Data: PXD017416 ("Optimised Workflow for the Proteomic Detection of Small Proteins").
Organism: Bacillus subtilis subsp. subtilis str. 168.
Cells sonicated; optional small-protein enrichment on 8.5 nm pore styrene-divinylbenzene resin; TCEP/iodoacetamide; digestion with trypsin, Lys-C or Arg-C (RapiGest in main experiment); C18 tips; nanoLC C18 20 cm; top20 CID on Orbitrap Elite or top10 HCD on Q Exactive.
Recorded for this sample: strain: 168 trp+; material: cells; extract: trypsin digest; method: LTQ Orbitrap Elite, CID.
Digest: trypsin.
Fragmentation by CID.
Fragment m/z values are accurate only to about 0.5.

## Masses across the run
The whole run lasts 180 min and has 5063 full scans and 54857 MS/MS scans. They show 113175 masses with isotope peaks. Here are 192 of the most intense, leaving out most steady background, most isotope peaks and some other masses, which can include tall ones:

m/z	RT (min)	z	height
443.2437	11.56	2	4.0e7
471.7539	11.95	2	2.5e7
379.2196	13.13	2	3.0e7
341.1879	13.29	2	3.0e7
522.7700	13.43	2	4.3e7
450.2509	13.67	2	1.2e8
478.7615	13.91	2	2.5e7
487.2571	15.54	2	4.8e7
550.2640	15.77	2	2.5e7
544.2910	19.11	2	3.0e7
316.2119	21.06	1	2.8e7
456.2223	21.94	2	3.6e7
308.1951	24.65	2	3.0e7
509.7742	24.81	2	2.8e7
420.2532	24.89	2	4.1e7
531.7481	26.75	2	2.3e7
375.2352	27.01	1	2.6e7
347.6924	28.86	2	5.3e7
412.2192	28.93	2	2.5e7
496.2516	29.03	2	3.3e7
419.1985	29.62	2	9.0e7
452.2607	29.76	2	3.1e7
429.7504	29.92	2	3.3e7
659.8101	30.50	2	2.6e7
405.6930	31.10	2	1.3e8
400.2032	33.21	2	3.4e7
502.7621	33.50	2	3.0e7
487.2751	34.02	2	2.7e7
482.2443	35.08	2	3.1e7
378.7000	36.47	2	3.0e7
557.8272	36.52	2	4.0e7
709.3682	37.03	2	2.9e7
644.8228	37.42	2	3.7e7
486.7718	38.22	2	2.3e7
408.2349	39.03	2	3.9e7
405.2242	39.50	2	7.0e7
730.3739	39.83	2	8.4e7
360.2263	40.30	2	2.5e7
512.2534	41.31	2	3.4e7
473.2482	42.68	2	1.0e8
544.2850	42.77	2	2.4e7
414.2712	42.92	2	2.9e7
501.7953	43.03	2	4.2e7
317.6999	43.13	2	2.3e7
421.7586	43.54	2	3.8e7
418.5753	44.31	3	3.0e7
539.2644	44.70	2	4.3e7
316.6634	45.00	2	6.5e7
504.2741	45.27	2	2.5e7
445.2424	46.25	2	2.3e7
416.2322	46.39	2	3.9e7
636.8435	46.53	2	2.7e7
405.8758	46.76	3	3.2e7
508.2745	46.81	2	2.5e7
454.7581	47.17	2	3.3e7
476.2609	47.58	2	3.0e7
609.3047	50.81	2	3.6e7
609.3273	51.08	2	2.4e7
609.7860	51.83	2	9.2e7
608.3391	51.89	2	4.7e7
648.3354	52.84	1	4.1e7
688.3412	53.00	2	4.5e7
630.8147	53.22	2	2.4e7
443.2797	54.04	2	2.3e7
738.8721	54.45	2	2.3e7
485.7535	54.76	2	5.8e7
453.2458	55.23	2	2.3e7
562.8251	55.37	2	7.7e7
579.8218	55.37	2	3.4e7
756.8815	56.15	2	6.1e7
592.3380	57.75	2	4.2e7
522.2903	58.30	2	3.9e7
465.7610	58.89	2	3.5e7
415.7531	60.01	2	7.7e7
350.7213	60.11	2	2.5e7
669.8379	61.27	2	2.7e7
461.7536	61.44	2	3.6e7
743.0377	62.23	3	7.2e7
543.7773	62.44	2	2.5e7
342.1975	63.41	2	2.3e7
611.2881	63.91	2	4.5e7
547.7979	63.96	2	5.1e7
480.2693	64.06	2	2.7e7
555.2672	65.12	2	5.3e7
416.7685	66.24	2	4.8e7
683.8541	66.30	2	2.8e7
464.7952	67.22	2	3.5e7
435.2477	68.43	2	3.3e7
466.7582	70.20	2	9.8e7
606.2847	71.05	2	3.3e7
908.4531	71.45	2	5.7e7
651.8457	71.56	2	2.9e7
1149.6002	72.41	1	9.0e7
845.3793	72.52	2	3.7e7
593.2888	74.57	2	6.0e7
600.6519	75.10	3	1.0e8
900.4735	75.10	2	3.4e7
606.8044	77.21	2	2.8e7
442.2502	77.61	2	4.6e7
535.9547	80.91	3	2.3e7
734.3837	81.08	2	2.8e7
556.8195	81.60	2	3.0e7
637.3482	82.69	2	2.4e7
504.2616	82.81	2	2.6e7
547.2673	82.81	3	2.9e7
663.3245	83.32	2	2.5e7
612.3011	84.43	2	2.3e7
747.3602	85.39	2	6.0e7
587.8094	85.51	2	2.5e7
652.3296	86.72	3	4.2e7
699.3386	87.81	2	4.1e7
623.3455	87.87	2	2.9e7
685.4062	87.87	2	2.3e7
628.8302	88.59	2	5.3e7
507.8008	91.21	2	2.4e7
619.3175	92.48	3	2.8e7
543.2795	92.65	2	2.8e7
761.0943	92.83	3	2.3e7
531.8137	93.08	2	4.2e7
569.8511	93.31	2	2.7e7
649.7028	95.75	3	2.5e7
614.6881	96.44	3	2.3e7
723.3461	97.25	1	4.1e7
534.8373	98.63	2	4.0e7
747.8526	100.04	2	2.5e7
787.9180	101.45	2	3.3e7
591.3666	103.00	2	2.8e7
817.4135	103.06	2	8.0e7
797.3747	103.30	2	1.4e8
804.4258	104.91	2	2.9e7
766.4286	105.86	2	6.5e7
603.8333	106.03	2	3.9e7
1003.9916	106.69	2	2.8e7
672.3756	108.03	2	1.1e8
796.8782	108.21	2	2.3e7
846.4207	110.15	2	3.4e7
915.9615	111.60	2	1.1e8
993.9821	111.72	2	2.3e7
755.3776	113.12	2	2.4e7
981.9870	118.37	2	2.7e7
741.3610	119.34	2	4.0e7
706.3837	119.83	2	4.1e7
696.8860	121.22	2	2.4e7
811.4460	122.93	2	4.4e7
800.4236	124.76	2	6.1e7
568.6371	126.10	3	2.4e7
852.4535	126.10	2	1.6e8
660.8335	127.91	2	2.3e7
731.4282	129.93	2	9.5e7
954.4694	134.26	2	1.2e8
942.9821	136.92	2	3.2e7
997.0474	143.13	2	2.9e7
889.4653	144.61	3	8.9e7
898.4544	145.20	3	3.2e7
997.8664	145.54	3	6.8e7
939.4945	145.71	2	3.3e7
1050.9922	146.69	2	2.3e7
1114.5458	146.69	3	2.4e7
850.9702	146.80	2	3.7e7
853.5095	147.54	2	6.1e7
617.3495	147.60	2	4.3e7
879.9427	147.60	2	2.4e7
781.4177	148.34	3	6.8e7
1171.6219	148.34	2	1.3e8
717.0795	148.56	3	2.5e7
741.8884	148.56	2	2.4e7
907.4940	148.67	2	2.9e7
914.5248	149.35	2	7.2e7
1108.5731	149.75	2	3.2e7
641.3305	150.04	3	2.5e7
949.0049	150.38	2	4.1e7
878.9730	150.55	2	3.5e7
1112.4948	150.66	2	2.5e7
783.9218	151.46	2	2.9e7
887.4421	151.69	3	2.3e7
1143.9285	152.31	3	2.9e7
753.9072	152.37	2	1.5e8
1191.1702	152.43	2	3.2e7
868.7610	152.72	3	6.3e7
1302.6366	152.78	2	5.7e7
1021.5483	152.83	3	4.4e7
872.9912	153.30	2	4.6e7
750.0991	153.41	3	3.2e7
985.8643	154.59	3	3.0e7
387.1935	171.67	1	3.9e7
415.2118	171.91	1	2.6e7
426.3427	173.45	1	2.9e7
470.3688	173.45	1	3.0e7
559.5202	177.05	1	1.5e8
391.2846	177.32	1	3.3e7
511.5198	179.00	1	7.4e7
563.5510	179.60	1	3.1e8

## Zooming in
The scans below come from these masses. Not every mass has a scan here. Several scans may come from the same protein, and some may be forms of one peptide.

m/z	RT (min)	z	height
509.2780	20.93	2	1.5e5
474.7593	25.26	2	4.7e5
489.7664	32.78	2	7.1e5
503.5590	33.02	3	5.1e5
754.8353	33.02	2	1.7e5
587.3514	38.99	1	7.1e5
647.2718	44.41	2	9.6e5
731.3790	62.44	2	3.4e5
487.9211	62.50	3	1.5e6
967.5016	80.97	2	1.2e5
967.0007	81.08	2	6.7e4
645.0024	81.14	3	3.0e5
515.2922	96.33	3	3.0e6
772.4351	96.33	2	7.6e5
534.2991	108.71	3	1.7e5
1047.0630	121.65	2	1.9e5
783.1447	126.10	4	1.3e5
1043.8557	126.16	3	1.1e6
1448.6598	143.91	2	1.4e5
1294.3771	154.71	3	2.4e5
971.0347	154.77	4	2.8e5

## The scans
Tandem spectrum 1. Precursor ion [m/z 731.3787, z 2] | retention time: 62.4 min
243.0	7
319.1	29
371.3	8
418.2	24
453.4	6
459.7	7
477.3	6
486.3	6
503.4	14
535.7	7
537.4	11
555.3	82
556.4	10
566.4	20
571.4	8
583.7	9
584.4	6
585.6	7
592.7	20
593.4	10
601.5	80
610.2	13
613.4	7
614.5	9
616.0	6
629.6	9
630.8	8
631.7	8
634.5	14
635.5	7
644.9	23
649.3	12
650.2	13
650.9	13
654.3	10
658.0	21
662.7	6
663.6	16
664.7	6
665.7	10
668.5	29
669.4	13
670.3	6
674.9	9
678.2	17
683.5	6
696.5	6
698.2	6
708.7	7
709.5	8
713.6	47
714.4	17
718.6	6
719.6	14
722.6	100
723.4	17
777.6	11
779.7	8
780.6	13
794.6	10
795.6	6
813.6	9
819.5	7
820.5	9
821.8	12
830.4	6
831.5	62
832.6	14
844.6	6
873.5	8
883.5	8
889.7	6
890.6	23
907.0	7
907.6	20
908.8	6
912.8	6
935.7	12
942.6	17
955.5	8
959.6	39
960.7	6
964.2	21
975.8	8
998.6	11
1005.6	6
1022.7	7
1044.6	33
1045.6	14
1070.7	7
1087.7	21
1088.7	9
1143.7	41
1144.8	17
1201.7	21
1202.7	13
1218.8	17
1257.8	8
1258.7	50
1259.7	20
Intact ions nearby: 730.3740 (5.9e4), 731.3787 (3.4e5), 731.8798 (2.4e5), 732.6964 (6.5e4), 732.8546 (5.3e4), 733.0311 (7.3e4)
Best match: FLNQQYIHVDGK
ID confidence: high
Source protein: 3D-(3,5/4)-trihydroxycyclohexane-1,2-dione hydrolase (iolD, P42415)
Fragment assignments:
m/z 319.1: y3
m/z 418.2: y4
m/z 555.3: y5
m/z 668.5: y6
m/z 831.5: y7
m/z 959.6: y8
m/z 1087.7: y9
m/z 1201.7: y10
m/z 601.5: y10²⁺
m/z 658.0: y11²⁺
m/z 503.4: b4
m/z 794.6: b6
m/z 907.6: b7
m/z 1044.6: b8
m/z 1143.7: b9
m/z 1258.7: b10
m/z 537.4: y5-H2O
m/z 486.3: b4-NH3
m/z 613.4: b5-H2O
m/z 890.6: b7-NH3
m/z 722.6: precursor-H2O²⁺
m/z 556.4: y5 iso1
m/z 669.4: y6 iso1
m/z 795.6: b6 iso1
m/z 832.6: y7 iso1
m/z 908.8: b7 iso1
m/z 960.7: y8 iso1
m/z 1045.6: b8 iso1
m/z 1088.7: y9 iso1
m/z 1144.8: b9 iso1
m/z 1202.7: y10 iso1
m/z 1259.7: b10 iso1

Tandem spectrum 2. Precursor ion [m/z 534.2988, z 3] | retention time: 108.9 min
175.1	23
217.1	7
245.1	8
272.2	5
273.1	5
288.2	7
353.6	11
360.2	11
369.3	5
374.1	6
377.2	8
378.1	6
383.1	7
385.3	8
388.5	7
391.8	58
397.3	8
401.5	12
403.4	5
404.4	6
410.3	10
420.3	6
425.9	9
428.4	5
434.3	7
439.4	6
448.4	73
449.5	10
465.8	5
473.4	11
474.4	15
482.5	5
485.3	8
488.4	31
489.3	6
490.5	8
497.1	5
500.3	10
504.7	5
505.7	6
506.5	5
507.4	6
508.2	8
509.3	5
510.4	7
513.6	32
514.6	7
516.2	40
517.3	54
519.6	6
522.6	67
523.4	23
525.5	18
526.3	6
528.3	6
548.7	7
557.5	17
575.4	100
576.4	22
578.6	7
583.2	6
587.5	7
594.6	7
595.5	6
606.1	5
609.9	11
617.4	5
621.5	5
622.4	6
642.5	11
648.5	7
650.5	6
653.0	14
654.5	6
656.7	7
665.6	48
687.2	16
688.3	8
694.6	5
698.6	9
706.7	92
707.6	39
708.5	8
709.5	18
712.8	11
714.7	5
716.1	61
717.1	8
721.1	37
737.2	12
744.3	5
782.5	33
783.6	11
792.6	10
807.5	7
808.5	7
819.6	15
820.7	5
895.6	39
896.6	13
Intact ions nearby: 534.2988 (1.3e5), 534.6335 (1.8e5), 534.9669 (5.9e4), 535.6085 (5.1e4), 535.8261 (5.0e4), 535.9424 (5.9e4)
Best match: [+57.0215]-ITRPEQLMSSLLR
ID confidence: medium
Source protein: 3D-(3,5/4)-trihydroxycyclohexane-1,2-dione hydrolase (iolD, P42415), if the peptide is right
Fragment assignments:
m/z 175.1: y1
m/z 288.2: y2
m/z 401.5: y3
m/z 488.4: y4
m/z 575.4: y5
m/z 819.6: y7
m/z 474.4: y8²⁺
m/z 587.5: y10²⁺
m/z 665.6: y11²⁺
m/z 716.1: y12²⁺
m/z 272.2: b2
m/z 428.4: b3
m/z 525.5: b4
m/z 654.5: b5
m/z 782.5: b6
m/z 391.8: b6²⁺
m/z 895.6: b7
m/z 448.4: b7²⁺
m/z 507.4: b4-H2O
m/z 410.3: y7²⁺ or b3-H2O
m/z 557.5: b9²⁺ or y5-H2O
m/z 489.3: y4 iso1
m/z 526.3: b4 iso1
m/z 576.4: y5 iso1
m/z 783.6: b6 iso1
m/z 820.7: y7 iso1
m/z 896.6: b7 iso1

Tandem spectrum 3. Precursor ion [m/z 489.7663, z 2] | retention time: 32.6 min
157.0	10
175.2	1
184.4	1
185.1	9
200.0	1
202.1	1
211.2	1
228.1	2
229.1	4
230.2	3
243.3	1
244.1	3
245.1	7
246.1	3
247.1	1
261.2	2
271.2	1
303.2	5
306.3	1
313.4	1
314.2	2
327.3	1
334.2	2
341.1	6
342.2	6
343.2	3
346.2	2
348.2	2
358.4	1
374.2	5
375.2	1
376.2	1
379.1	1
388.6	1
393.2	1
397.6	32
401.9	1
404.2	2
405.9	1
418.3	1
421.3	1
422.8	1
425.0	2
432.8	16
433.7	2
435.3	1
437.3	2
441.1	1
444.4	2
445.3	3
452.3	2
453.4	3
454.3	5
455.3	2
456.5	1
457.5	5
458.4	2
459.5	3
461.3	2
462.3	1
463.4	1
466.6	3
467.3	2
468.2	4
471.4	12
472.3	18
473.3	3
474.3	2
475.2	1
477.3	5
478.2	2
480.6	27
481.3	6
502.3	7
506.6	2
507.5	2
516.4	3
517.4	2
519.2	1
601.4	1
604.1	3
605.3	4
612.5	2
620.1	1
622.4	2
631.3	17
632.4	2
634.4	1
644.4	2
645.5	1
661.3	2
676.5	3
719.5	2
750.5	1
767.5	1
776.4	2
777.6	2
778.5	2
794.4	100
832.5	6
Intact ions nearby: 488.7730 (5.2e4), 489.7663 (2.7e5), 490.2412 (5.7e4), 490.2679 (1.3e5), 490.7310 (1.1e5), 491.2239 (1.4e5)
Best match: AIYEQAGVK
ID confidence: high
Source protein: Penicillin-binding protein 3 (pbpC, P42971)
Fragment assignments:
m/z 303.2: y3
m/z 374.2: y4
m/z 502.3: y5
m/z 631.3: y6
m/z 794.4: y7
m/z 397.6: y7²⁺
m/z 454.3: y8²⁺
m/z 185.1: b2
m/z 477.3: b4
m/z 605.3: b5
m/z 832.5: b8
m/z 228.1: y2-H2O
m/z 229.1: y2-NH3
m/z 157.0: a2
m/z 480.6: precursor-H2O²⁺
m/z 375.2: y4 iso1
m/z 632.4: y6 iso1

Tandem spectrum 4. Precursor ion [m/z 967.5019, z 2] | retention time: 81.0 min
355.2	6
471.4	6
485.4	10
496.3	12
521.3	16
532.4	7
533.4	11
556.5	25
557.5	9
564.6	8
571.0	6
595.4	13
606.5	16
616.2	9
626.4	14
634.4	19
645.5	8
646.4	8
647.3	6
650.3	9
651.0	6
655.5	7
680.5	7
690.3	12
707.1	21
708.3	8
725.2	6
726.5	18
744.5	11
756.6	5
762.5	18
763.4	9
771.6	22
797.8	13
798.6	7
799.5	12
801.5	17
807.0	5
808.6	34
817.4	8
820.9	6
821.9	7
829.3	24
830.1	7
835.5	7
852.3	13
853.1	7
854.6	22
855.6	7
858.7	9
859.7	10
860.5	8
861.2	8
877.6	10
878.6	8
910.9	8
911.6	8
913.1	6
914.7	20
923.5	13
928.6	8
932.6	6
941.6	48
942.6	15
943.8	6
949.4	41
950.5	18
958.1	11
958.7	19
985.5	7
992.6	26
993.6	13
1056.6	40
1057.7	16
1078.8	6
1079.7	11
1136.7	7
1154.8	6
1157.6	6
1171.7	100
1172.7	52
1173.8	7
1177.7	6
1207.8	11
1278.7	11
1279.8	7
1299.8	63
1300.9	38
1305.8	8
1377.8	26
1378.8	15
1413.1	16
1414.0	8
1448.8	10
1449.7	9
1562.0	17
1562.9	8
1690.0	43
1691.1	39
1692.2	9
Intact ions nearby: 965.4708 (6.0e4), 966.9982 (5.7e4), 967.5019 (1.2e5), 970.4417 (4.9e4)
Best match: LYDELKDDSGAAVALQPK as its M+1 isotope
ID confidence: high
Source protein: Penicillin-binding protein 3 (pbpC, P42971)
Fragment assignments:
m/z 485.4: y4
m/z 556.5: y5
m/z 655.5: y6
m/z 726.5: y7
m/z 854.6: y9
m/z 941.6: y10
m/z 471.4: y10²⁺
m/z 1056.6: y11
m/z 1171.7: y12
m/z 1299.8: y13
m/z 707.1: y14²⁺
m/z 771.6: y15²⁺
m/z 829.3: y16²⁺
m/z 521.3: b4
m/z 634.4: b5
m/z 762.5: b6
m/z 877.6: b7
m/z 992.6: b8
m/z 1079.7: b9
m/z 1136.7: b10
m/z 1278.7: b12
m/z 1377.8: b13
m/z 1448.8: b14
m/z 1690.0: b16
m/z 355.2: y3-NH3
m/z 1154.8: y12-NH3
m/z 744.5: b6-H2O
m/z 606.5: a5
m/z 958.1: precursor-H2O²⁺
m/z 557.5: y5 iso1
m/z 763.4: b6 iso1
m/z 855.6: y9 iso1
m/z 942.6: y10 iso1
m/z 993.6: b8 iso1
m/z 1057.7: y11 iso1
m/z 1172.7: y12 iso1
m/z 1279.8: b12 iso1
m/z 1300.9: y13 iso1
m/z 1378.8: b13 iso1
m/z 1449.7: b14 iso1
m/z 1691.1: b16 iso1

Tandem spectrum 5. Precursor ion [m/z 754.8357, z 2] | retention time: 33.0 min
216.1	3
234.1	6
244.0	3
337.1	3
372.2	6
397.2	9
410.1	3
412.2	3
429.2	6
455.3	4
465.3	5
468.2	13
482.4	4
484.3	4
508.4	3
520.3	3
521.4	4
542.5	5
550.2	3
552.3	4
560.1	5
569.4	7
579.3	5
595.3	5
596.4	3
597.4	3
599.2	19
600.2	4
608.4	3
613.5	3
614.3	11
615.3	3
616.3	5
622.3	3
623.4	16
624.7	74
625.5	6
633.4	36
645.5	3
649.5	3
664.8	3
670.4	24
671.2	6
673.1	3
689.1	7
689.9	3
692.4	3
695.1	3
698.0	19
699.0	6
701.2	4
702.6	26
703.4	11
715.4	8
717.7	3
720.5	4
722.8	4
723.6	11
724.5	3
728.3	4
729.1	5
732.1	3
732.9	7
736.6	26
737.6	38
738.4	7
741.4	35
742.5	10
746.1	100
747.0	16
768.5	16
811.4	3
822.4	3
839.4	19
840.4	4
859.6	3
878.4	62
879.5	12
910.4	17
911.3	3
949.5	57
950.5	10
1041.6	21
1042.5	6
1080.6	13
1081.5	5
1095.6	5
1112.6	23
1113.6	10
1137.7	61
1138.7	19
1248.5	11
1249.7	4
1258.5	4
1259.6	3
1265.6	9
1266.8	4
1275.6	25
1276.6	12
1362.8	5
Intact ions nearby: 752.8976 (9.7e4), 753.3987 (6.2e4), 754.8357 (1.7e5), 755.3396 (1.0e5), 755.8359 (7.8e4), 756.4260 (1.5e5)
Best match: NEQGMAHAAMAYSK
ID confidence: high
Source protein: 3D-(3,5/4)-trihydroxycyclohexane-1,2-dione hydrolase (iolD, P42415)
Fragment assignments:
m/z 234.1: y2
m/z 397.2: y3
m/z 468.2: y4
m/z 599.2: y5
m/z 670.4: y6
m/z 741.4: y7
m/z 878.4: y8
m/z 949.5: y9
m/z 1080.6: y10
m/z 1137.7: y11
m/z 1265.6: y12
m/z 633.4: y12²⁺
m/z 698.0: y13²⁺
m/z 372.2: b3
m/z 429.2: b4
m/z 768.5: b7
m/z 839.4: b8
m/z 910.4: b9
m/z 1041.6: b10
m/z 1112.6: b11
m/z 1275.6: b12
m/z 1248.5: y12-NH3
m/z 412.2: b4-NH3
m/z 614.3: b6-NH3
m/z 822.4: b8-NH3
m/z 1095.6: b11-NH3
m/z 1258.5: b12-NH3
m/z 811.4: a8
m/z 746.1: precursor-H2O²⁺
m/z 600.2: y5 iso1
m/z 615.3: b6-NH3 iso1
m/z 671.2: y6 iso1
m/z 742.5: y7 iso1
m/z 840.4: b8 iso1
m/z 879.5: y8 iso1
m/z 911.3: b9 iso1
m/z 950.5: y9 iso1
m/z 1042.5: b10 iso1
m/z 1081.5: y10 iso1
m/z 1113.6: b11 iso1
m/z 1138.7: y11 iso1
m/z 1249.7: y12-NH3 iso1
m/z 1259.6: b12-NH3 iso1
m/z 1266.8: y12 iso1
m/z 1276.6: b12 iso1

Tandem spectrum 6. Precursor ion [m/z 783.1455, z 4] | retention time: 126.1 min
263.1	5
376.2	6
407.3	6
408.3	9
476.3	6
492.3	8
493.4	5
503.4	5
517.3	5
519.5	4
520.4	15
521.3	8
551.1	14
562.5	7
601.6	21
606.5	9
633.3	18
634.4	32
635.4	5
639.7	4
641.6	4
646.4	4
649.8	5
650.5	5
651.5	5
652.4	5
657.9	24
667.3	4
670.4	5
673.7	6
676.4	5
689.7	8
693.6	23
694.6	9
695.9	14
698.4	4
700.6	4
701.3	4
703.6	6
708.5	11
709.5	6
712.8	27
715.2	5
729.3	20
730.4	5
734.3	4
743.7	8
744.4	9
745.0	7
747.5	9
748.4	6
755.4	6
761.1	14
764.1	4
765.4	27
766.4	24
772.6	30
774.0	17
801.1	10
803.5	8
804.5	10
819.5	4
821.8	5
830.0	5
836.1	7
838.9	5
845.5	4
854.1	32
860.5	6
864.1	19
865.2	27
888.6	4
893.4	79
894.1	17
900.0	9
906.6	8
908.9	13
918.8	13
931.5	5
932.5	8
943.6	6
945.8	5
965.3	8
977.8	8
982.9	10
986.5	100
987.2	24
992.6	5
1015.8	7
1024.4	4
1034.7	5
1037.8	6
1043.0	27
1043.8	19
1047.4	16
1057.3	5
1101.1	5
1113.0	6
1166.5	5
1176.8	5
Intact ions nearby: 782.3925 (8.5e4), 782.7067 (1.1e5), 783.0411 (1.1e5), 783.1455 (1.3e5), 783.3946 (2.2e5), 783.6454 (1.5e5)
Best match: QPDPVLQQMEQEYSAAITTNDALKPVSR
ID confidence: high
Source protein: 3D-(3,5/4)-trihydroxycyclohexane-1,2-dione hydrolase (iolD, P42415)
Fragment assignments:
m/z 601.6: y11²⁺
m/z 657.9: y12²⁺
m/z 693.6: y13²⁺
m/z 729.3: y14²⁺
m/z 772.6: y15²⁺
m/z 854.1: y16²⁺
m/z 918.8: y17²⁺
m/z 982.9: y18²⁺
m/z 1047.4: y19²⁺
m/z 1176.8: y21²⁺
m/z 865.2: y23³⁺
m/z 906.6: b8
m/z 1166.5: b10
m/z 908.9: b16²⁺
m/z 633.3: b6-NH3
m/z 864.1: b15-H2O²⁺

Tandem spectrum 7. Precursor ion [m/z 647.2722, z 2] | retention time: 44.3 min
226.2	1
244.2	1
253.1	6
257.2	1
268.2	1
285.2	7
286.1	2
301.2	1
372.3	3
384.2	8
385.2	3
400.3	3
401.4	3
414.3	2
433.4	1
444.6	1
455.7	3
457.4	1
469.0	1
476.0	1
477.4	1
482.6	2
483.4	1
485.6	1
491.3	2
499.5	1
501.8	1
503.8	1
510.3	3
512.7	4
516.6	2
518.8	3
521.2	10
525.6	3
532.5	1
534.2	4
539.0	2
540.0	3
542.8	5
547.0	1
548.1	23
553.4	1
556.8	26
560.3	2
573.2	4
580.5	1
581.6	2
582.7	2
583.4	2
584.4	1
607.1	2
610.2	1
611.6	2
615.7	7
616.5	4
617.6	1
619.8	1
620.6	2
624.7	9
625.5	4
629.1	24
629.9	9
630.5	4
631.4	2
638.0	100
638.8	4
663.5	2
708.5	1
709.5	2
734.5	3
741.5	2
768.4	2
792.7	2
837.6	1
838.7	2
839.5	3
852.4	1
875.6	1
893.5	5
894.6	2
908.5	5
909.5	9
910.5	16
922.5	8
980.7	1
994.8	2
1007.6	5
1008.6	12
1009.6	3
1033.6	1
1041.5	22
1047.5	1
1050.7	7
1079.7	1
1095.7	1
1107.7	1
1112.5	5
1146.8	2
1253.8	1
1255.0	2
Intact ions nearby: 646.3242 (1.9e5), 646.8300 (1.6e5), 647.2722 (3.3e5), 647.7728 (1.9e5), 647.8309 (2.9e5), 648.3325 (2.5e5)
Relative to scan 5, this peptide measures about 215.13 Da lighter. The peaks in common include that scan's b3, b7, b8, b9, b10 and b11. Moved by the same mass: scan 5's y4 to 253.1 (y2 here), y5 to 384.2 (y3 here), y9 to 734.5 (y7 here), y11 to 922.5 (y9 here).
Best match: NEQGMAHAAMAY
ID confidence: high
Source protein: 3D-(3,5/4)-trihydroxycyclohexane-1,2-dione hydrolase (iolD, P42415)
Fragment assignments:
m/z 253.1: y2
m/z 384.2: y3
m/z 734.5: y7
m/z 922.5: y9
m/z 372.3: b3
m/z 768.4: b7
m/z 839.5: b8
m/z 910.5: b9
m/z 1041.5: b10
m/z 521.2: b10²⁺
m/z 1112.5: b11
m/z 556.8: b11²⁺
m/z 893.5: b9-NH3
m/z 401.4: a4
m/z 638.0: precursor-H2O²⁺
m/z 385.2: y3 iso1
m/z 894.6: b9-NH3 iso1

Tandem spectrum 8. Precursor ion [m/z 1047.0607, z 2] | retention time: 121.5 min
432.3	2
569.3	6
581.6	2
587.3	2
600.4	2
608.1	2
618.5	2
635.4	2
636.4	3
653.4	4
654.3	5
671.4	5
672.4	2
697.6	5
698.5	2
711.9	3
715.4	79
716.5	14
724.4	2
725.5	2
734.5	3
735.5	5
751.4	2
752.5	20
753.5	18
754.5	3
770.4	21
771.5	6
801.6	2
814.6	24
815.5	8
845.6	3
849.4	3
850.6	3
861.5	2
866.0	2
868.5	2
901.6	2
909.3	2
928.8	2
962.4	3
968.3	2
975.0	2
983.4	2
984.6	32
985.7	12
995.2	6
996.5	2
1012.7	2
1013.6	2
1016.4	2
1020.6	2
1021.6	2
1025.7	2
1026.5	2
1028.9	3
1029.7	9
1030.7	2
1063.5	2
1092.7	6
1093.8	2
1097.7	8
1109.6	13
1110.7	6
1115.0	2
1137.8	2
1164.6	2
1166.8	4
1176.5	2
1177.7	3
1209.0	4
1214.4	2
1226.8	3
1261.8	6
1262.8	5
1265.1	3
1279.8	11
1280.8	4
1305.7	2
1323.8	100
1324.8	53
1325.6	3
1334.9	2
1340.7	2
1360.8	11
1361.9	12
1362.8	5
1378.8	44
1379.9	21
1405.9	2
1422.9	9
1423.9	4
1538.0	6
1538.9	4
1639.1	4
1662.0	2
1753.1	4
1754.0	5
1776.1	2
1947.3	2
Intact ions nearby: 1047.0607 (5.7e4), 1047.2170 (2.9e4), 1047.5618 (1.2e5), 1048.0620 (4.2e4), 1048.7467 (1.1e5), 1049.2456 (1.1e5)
Best match: GLAVNTDVPEIGIVPGELGDK
ID confidence: high
Source protein: Penicillin-binding protein 3 (pbpC, P42971)
Fragment assignments:
m/z 432.3: y4
m/z 618.5: y6
m/z 715.4: y7
m/z 814.6: y8
m/z 984.6: y10
m/z 1097.7: y11
m/z 1226.8: y12
m/z 1323.8: y13
m/z 1422.9: y14
m/z 1538.0: y15
m/z 1753.1: y17
m/z 671.4: b7
m/z 770.4: b8
m/z 996.5: b10
m/z 1109.6: b11
m/z 1166.8: b12
m/z 1279.8: b13
m/z 1378.8: b14
m/z 1662.0: b17
m/z 1405.9: y14-NH3
m/z 653.4: b7-H2O
m/z 654.3: b7-NH3
m/z 752.5: b8-H2O
m/z 1092.7: b11-NH3
m/z 1261.8: b13-H2O
m/z 1360.8: b14-H2O
m/z 1361.9: b14-NH3
m/z 672.4: b7 iso1
m/z 716.5: y7 iso1
m/z 771.5: b8 iso1
m/z 815.5: y8 iso1
m/z 985.7: y10 iso1
m/z 1093.8: b11-NH3 iso1
m/z 1110.7: b11 iso1
m/z 1280.8: b13 iso1
m/z 1324.8: y13 iso1
m/z 1362.8: b14-NH3 iso1
m/z 1379.9: b14 iso1
m/z 1423.9: y14 iso1
m/z 1538.9: y15 iso1
m/z 1754.0: y17 iso1

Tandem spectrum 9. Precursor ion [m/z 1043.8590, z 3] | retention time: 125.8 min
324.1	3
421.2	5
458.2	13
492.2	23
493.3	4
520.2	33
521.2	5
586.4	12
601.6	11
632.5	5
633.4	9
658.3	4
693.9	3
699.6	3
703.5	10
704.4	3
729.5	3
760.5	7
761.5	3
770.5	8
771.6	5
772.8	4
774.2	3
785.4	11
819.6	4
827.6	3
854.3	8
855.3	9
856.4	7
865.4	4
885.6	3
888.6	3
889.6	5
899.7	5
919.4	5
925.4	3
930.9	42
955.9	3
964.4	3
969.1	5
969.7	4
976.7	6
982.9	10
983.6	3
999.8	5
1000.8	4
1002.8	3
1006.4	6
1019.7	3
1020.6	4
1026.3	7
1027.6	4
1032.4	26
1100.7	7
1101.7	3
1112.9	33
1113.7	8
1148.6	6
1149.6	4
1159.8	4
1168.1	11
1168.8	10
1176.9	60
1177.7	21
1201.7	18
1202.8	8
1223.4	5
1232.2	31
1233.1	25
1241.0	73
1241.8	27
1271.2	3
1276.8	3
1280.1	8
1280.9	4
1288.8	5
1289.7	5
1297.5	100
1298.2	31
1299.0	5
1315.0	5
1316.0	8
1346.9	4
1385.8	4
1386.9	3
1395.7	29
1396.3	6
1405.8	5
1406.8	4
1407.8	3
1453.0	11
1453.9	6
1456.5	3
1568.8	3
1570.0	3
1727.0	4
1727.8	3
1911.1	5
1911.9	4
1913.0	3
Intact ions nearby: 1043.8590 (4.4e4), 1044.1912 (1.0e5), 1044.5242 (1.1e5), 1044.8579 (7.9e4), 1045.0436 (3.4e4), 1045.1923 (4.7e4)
Same neutral mass as scan 6, in a different charge state and at about the same time. Recurring here: scan 6's y11²⁺, y16²⁺, y18²⁺ and y21²⁺.
Best match: QPDPVLQQMEQEYSAAITTNDALKPVSR
ID confidence: high
Source protein: 3D-(3,5/4)-trihydroxycyclohexane-1,2-dione hydrolase (iolD, P42415)
Fragment assignments:
m/z 458.2: y4
m/z 586.4: y5
m/z 699.6: y6
m/z 770.5: y7
m/z 885.6: y8
m/z 999.8: y9
m/z 1100.7: y10
m/z 1201.7: y11
m/z 601.6: y11²⁺
m/z 1385.8: y13
m/z 854.3: y16²⁺
m/z 982.9: y18²⁺
m/z 1112.9: y20²⁺
m/z 1176.9: y21²⁺
m/z 1241.0: y22²⁺
m/z 1297.5: y23²⁺
m/z 1346.9: y24²⁺
m/z 930.9: y25³⁺
m/z 1453.0: y26²⁺
m/z 324.1: b3-NH3
m/z 421.2: b4-NH3
m/z 520.2: b5-NH3
m/z 633.4: b6-NH3
m/z 760.5: b7-H2O
m/z 1148.6: b10-H2O
m/z 1568.8: b13-H2O
m/z 1168.1: y21-NH3²⁺ or y21-H2O²⁺
m/z 1395.7: y25²⁺ or a12
m/z 521.2: b5-NH3 iso1
m/z 771.6: y7 iso1
m/z 1101.7: y10 iso1
m/z 1202.8: y11 iso1
m/z 1386.9: y13 iso1

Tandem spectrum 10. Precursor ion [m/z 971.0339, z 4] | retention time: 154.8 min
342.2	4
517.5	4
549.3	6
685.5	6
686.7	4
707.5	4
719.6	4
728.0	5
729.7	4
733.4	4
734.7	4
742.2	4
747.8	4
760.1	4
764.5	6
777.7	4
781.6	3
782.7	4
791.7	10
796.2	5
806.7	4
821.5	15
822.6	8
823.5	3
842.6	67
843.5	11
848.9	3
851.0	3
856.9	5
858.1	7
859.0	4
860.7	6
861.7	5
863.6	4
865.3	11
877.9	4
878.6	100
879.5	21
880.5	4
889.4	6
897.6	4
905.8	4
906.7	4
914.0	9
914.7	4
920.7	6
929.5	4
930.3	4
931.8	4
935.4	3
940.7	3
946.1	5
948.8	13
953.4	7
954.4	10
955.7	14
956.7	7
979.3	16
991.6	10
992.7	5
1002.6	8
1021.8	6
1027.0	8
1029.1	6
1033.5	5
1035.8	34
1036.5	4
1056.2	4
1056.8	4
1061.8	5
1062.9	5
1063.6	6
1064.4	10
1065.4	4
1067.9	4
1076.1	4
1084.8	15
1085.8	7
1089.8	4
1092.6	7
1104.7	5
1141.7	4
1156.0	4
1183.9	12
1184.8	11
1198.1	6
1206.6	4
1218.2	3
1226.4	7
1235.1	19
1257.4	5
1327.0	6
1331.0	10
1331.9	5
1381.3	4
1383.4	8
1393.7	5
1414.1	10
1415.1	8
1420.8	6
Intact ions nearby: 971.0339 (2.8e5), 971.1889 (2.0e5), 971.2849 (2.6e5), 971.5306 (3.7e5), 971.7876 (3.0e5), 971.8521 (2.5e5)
Best match: IYAVSTSVGPGAANLVAAAGTALANNIPVLLIPADTFATR
ID confidence: fairly high
Source protein: 3D-(3,5/4)-trihydroxycyclohexane-1,2-dione hydrolase (iolD, P42415)
Fragment assignments:
m/z 781.6: y7
m/z 991.6: y9
m/z 1104.7: y10
m/z 1414.1: y13
m/z 1084.8: y21²⁺
m/z 821.5: b8
m/z 1064.4: b24²⁺
m/z 1235.1: b27²⁺
m/z 878.6: y8 or b9
m/z 822.6: b8 iso1
m/z 992.7: y9 iso1
m/z 1415.1: y13 iso1

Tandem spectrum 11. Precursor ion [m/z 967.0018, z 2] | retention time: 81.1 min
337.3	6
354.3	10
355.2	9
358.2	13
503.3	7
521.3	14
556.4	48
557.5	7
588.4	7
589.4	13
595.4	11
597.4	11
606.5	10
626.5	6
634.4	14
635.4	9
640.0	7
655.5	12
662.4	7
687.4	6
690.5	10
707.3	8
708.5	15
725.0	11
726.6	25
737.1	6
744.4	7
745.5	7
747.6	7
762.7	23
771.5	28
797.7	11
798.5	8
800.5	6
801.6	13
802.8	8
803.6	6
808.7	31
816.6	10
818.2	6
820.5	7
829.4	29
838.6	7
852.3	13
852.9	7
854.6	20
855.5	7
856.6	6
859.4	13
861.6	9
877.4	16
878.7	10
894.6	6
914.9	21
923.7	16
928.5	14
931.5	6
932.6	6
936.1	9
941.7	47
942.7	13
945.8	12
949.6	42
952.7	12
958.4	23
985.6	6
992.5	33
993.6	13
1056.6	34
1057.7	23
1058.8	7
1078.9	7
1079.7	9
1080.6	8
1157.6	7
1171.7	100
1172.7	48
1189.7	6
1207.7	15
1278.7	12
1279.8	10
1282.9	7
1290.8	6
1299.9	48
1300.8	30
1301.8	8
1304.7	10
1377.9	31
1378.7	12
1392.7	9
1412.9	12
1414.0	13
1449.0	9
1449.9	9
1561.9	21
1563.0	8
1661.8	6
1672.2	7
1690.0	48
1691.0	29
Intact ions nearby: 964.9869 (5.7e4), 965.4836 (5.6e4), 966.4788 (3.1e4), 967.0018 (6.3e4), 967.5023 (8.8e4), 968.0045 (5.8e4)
Best match: LYDELKDDSGAAVALQPK
ID confidence: high
Source protein: Penicillin-binding protein 3 (pbpC, P42971)
Fragment assignments:
m/z 556.4: y5
m/z 655.5: y6
m/z 726.6: y7
m/z 797.7: y8
m/z 854.6: y9
m/z 941.7: y10
m/z 1056.6: y11
m/z 1171.7: y12
m/z 1299.9: y13
m/z 1412.9: y14
m/z 707.3: y14²⁺
m/z 771.5: y15²⁺
m/z 829.4: y16²⁺
m/z 521.3: b4
m/z 634.4: b5
m/z 762.7: b6
m/z 877.4: b7
m/z 992.5: b8
m/z 1079.7: b9
m/z 1207.7: b11
m/z 1278.7: b12
m/z 1377.9: b13
m/z 1449.0: b14
m/z 1561.9: b15
m/z 1690.0: b16
m/z 354.3: y3-H2O
m/z 708.5: y7-H2O
m/z 923.7: y10-H2O
m/z 1282.9: y13-NH3
m/z 503.3: b4-H2O
m/z 744.4: b6-H2O
m/z 1189.7: b11-H2O
m/z 606.5: a5
m/z 958.4: precursor-H2O²⁺
m/z 557.5: y5 iso1
m/z 855.5: y9 iso1
m/z 942.7: y10 iso1
m/z 993.6: b8 iso1
m/z 1057.7: y11 iso1
m/z 1080.6: b9 iso1
m/z 1172.7: y12 iso1
m/z 1279.8: b12 iso1
m/z 1300.8: y13 iso1
m/z 1378.7: b13 iso1
m/z 1414.0: y14 iso1
m/z 1449.9: b14 iso1
m/z 1563.0: b15 iso1
m/z 1691.0: b16 iso1

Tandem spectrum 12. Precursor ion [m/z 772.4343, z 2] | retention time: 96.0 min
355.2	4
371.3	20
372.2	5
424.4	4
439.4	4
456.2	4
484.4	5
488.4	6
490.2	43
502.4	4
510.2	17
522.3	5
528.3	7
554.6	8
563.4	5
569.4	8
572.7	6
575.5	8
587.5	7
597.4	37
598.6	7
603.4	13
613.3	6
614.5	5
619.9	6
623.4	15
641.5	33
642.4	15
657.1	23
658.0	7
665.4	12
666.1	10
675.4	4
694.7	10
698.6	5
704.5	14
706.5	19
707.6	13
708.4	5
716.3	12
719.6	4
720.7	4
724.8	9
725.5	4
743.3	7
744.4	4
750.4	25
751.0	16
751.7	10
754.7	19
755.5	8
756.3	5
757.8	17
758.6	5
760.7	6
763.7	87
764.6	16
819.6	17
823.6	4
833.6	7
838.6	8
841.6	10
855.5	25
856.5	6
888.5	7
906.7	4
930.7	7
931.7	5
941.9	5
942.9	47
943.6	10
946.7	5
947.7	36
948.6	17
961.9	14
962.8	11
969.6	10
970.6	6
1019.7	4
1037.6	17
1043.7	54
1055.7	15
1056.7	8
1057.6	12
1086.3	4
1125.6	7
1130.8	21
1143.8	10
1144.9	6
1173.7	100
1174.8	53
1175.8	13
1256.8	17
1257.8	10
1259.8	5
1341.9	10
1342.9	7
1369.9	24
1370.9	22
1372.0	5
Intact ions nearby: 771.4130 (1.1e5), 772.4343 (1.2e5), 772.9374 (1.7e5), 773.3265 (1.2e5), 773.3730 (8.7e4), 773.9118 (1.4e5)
Best match: ITRPEQLMSSLLR
ID confidence: high
Source protein: 3D-(3,5/4)-trihydroxycyclohexane-1,2-dione hydrolase (iolD, P42415)
Fragment assignments:
m/z 488.4: y4
m/z 575.5: y5
m/z 706.5: y6
m/z 819.6: y7
m/z 947.7: y8
m/z 1173.7: y10
m/z 587.5: y10²⁺
m/z 665.4: y11²⁺
m/z 716.3: y12²⁺
m/z 371.3: b3
m/z 597.4: b5
m/z 725.5: b6
m/z 838.6: b7
m/z 969.6: b8
m/z 1056.7: b9
m/z 1256.8: b11
m/z 1369.9: b12
m/z 930.7: y8-NH3
m/z 1125.6: b10-H2O
m/z 569.4: a5
m/z 1341.9: a12
m/z 763.7: precursor-H2O²⁺
m/z 372.2: b3 iso1
m/z 598.6: b5 iso1
m/z 931.7: y8-NH3 iso1
m/z 948.6: y8 iso1
m/z 970.6: b8 iso1
m/z 1174.8: y10 iso1
m/z 1257.8: b11 iso1
m/z 1370.9: b12 iso1

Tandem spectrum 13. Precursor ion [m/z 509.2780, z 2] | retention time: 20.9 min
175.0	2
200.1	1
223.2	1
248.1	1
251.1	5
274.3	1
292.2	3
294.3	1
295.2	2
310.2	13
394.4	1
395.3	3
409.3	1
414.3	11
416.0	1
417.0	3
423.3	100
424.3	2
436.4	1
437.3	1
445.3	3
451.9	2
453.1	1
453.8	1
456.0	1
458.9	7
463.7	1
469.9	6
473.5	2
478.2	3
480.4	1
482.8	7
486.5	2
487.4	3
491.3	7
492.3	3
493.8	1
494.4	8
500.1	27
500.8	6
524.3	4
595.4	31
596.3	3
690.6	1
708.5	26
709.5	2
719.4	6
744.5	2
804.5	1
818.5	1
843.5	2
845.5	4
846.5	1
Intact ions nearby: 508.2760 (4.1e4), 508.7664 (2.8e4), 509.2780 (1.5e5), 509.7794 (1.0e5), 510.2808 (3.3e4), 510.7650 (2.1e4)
Best match: TAHLTGYVR
ID confidence: high
Source protein: Penicillin-binding protein 3 (pbpC, P42971)
Fragment assignments:
m/z 494.4: y4
m/z 595.4: y5
m/z 708.5: y6
m/z 845.5: y7
m/z 458.9: y8²⁺
m/z 310.2: b3
m/z 423.3: b4
m/z 524.3: b5
m/z 843.5: b8
m/z 414.3: y7-H2O²⁺
m/z 292.2: b3-H2O
m/z 395.3: a4
m/z 500.1: precursor-H2O²⁺
m/z 424.3: b4 iso1
m/z 596.3: y5 iso1
m/z 709.5: y6 iso1
m/z 846.5: y7 iso1

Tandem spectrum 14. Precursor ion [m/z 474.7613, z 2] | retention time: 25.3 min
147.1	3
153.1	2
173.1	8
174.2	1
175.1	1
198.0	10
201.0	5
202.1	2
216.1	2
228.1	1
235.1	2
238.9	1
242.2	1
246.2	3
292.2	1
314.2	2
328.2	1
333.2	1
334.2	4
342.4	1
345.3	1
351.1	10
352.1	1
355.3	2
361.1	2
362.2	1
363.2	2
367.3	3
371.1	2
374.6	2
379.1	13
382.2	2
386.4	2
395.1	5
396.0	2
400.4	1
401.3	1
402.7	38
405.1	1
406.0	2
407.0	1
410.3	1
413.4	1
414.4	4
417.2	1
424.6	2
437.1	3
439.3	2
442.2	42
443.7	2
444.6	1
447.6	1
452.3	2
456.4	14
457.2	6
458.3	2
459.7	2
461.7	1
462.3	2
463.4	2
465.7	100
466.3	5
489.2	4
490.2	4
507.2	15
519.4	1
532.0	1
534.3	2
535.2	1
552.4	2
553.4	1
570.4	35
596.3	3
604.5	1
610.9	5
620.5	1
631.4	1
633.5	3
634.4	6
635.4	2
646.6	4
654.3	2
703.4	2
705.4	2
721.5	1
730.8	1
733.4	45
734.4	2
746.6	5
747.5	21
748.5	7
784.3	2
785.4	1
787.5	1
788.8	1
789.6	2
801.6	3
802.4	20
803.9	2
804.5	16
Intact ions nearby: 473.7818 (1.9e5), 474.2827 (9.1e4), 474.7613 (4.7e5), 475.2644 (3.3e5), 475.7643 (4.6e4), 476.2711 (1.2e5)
Best match: GSAYQPVVK
ID confidence: high
Source protein: Penicillin-binding protein 3 (pbpC, P42971)
Fragment assignments:
m/z 147.1: y1
m/z 246.2: y2
m/z 442.2: y4
m/z 570.4: y5
m/z 733.4: y6
m/z 367.3: y6²⁺
m/z 804.5: y7
m/z 402.7: y7²⁺
m/z 216.1: b3
m/z 379.1: b4
m/z 507.2: b5
m/z 703.4: b7
m/z 802.4: b8
m/z 552.4: y5-H2O
m/z 198.0: b3-H2O
m/z 489.2: b5-H2O
m/z 490.2: b5-NH3
m/z 351.1: a4
m/z 465.7: precursor-H2O²⁺
m/z 734.4: y6 iso1

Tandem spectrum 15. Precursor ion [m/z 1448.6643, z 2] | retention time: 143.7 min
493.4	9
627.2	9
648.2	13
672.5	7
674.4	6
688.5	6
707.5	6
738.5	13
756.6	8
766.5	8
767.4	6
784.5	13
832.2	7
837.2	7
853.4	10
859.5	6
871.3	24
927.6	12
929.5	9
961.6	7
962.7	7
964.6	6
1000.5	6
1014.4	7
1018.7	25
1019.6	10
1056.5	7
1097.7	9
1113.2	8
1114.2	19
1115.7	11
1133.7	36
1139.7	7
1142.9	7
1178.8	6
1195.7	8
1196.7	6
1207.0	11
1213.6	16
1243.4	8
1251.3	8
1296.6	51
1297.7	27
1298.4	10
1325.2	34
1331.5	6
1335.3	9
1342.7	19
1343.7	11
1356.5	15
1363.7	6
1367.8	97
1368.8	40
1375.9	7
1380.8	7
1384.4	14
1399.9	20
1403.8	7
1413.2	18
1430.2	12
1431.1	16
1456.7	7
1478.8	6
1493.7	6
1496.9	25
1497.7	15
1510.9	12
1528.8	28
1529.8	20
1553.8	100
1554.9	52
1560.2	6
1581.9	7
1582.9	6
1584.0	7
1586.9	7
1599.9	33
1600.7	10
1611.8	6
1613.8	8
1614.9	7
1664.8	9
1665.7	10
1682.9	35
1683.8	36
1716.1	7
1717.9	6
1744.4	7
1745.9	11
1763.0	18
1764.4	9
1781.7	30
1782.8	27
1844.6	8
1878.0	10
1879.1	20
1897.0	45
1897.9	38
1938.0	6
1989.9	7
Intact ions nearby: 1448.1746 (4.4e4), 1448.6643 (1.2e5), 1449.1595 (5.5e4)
Best match: AGPATIC[+57.0215]ISQDVEGEAYDFDESFFVK as its M+1 isotope
ID confidence: high
Source protein: 3D-(3,5/4)-trihydroxycyclohexane-1,2-dione hydrolase (iolD, P42415)
Fragment assignments:
m/z 756.6: y6
m/z 1018.7: y8
m/z 1133.7: y9
m/z 1296.6: y10
m/z 1367.8: y11
m/z 1496.9: y12
m/z 1553.8: y13
m/z 1682.9: y14
m/z 1781.7: y15
m/z 1897.0: y16
m/z 1056.5: y18²⁺
m/z 1113.2: y19²⁺
m/z 1384.4: y24²⁺
m/z 784.5: b8
m/z 1213.6: b12
m/z 1342.7: b13
m/z 1399.9: b14
m/z 1528.8: b15
m/z 1599.9: b16
m/z 1763.0: b17
m/z 1878.0: b18
m/z 738.5: y6-H2O
m/z 1115.7: y9-H2O
m/z 1478.8: y12-H2O
m/z 493.4: b6-H2O
m/z 766.5: b8-H2O
m/z 1097.7: b11-NH3
m/z 1195.7: b12-H2O
m/z 1510.9: b15-H2O
m/z 1581.9: b16-H2O
m/z 1745.9: b17-NH3
m/z 853.4: b9-H2O or y7-H2O
m/z 871.3: y7 or b9
m/z 1019.6: y8 iso1
m/z 1297.7: y10 iso1
m/z 1343.7: b13 iso1
m/z 1368.8: y11 iso1
m/z 1497.7: y12 iso1
m/z 1529.8: b15 iso1
m/z 1554.9: y13 iso1
m/z 1600.7: b16 iso1
m/z 1683.8: y14 iso1
m/z 1782.8: y15 iso1
m/z 1897.9: y16 iso1

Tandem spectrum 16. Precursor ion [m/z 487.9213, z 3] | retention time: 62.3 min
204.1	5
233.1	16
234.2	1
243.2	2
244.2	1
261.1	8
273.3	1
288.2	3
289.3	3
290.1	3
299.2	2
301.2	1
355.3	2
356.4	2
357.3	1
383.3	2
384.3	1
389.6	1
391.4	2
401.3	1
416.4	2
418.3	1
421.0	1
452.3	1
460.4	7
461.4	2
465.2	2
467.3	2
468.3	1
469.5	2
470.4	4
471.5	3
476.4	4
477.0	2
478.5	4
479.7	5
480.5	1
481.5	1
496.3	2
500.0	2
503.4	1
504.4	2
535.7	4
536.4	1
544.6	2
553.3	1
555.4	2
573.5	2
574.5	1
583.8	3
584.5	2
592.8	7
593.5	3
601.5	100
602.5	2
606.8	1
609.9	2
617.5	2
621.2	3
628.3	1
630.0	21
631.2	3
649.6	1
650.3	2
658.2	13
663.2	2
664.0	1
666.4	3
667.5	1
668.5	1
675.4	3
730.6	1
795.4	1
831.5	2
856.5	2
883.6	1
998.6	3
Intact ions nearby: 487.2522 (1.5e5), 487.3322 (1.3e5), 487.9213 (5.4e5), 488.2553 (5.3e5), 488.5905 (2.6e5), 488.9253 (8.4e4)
Best match: FLNQQYIHVDGK
ID confidence: high
Source protein: 3D-(3,5/4)-trihydroxycyclohexane-1,2-dione hydrolase (iolD, P42415)
Fragment assignments:
m/z 204.1: y2
m/z 555.4: y5
m/z 416.4: y7²⁺
m/z 601.5: y10²⁺
m/z 261.1: b2
m/z 630.0: b10²⁺
m/z 233.1: a2
m/z 658.2: y11²⁺ or b11²⁺

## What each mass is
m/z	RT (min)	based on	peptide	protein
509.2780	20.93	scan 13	TAHLTGYVR	pbpC
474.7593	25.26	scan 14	GSAYQPVVK	pbpC
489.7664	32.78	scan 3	AIYEQAGVK	pbpC
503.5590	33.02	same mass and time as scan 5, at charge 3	NEQGMAHAAMAYSK	iolD
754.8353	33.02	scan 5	NEQGMAHAAMAYSK	iolD
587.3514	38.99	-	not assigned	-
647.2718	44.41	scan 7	NEQGMAHAAMAY	iolD
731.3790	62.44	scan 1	FLNQQYIHVDGK	iolD
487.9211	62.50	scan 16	FLNQQYIHVDGK	iolD
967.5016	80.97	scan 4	LYDELKDDSGAAVALQPK as its M+1 isotope	pbpC
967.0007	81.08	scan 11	LYDELKDDSGAAVALQPK	pbpC
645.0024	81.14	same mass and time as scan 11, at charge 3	LYDELKDDSGAAVALQPK	pbpC
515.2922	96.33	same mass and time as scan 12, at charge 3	ITRPEQLMSSLLR	iolD
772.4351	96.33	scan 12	ITRPEQLMSSLLR	iolD
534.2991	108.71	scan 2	[+57.0215]-ITRPEQLMSSLLR (uncertain)	iolD, if the peptide is right
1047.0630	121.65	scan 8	GLAVNTDVPEIGIVPGELGDK	pbpC
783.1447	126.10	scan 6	QPDPVLQQMEQEYSAAITTNDALKPVSR	iolD
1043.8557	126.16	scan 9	QPDPVLQQMEQEYSAAITTNDALKPVSR	iolD
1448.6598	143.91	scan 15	AGPATIC[+57.0215]ISQDVEGEAYDFDESFFVK as its M+1 isotope	iolD
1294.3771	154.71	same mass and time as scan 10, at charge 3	IYAVSTSVGPGAANLVAAAGTALANNIPVLLIPADTFATR	iolD
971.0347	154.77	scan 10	IYAVSTSVGPGAANLVAAAGTALANNIPVLLIPADTFATR	iolD

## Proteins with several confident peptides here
- Scans 1, 5, 6, 7, 9, 10, 12, 15 and 16: 7 peptides of 3D-(3,5/4)-trihydroxycyclohexane-1,2-dione hydrolase (iolD, P42415). These scans cover residues 16-27, 65-78, 85-152, 157-169 and 180-205 of its 637 residues. Scan 2 may belong here too.
- Scans 3, 4, 8, 11, 13 and 14: 5 peptides of Penicillin-binding protein 3 (pbpC, P42971). These scans cover residues 69-77, 169-189, 261-269, 343-360 and 593-601 of its 668 residues.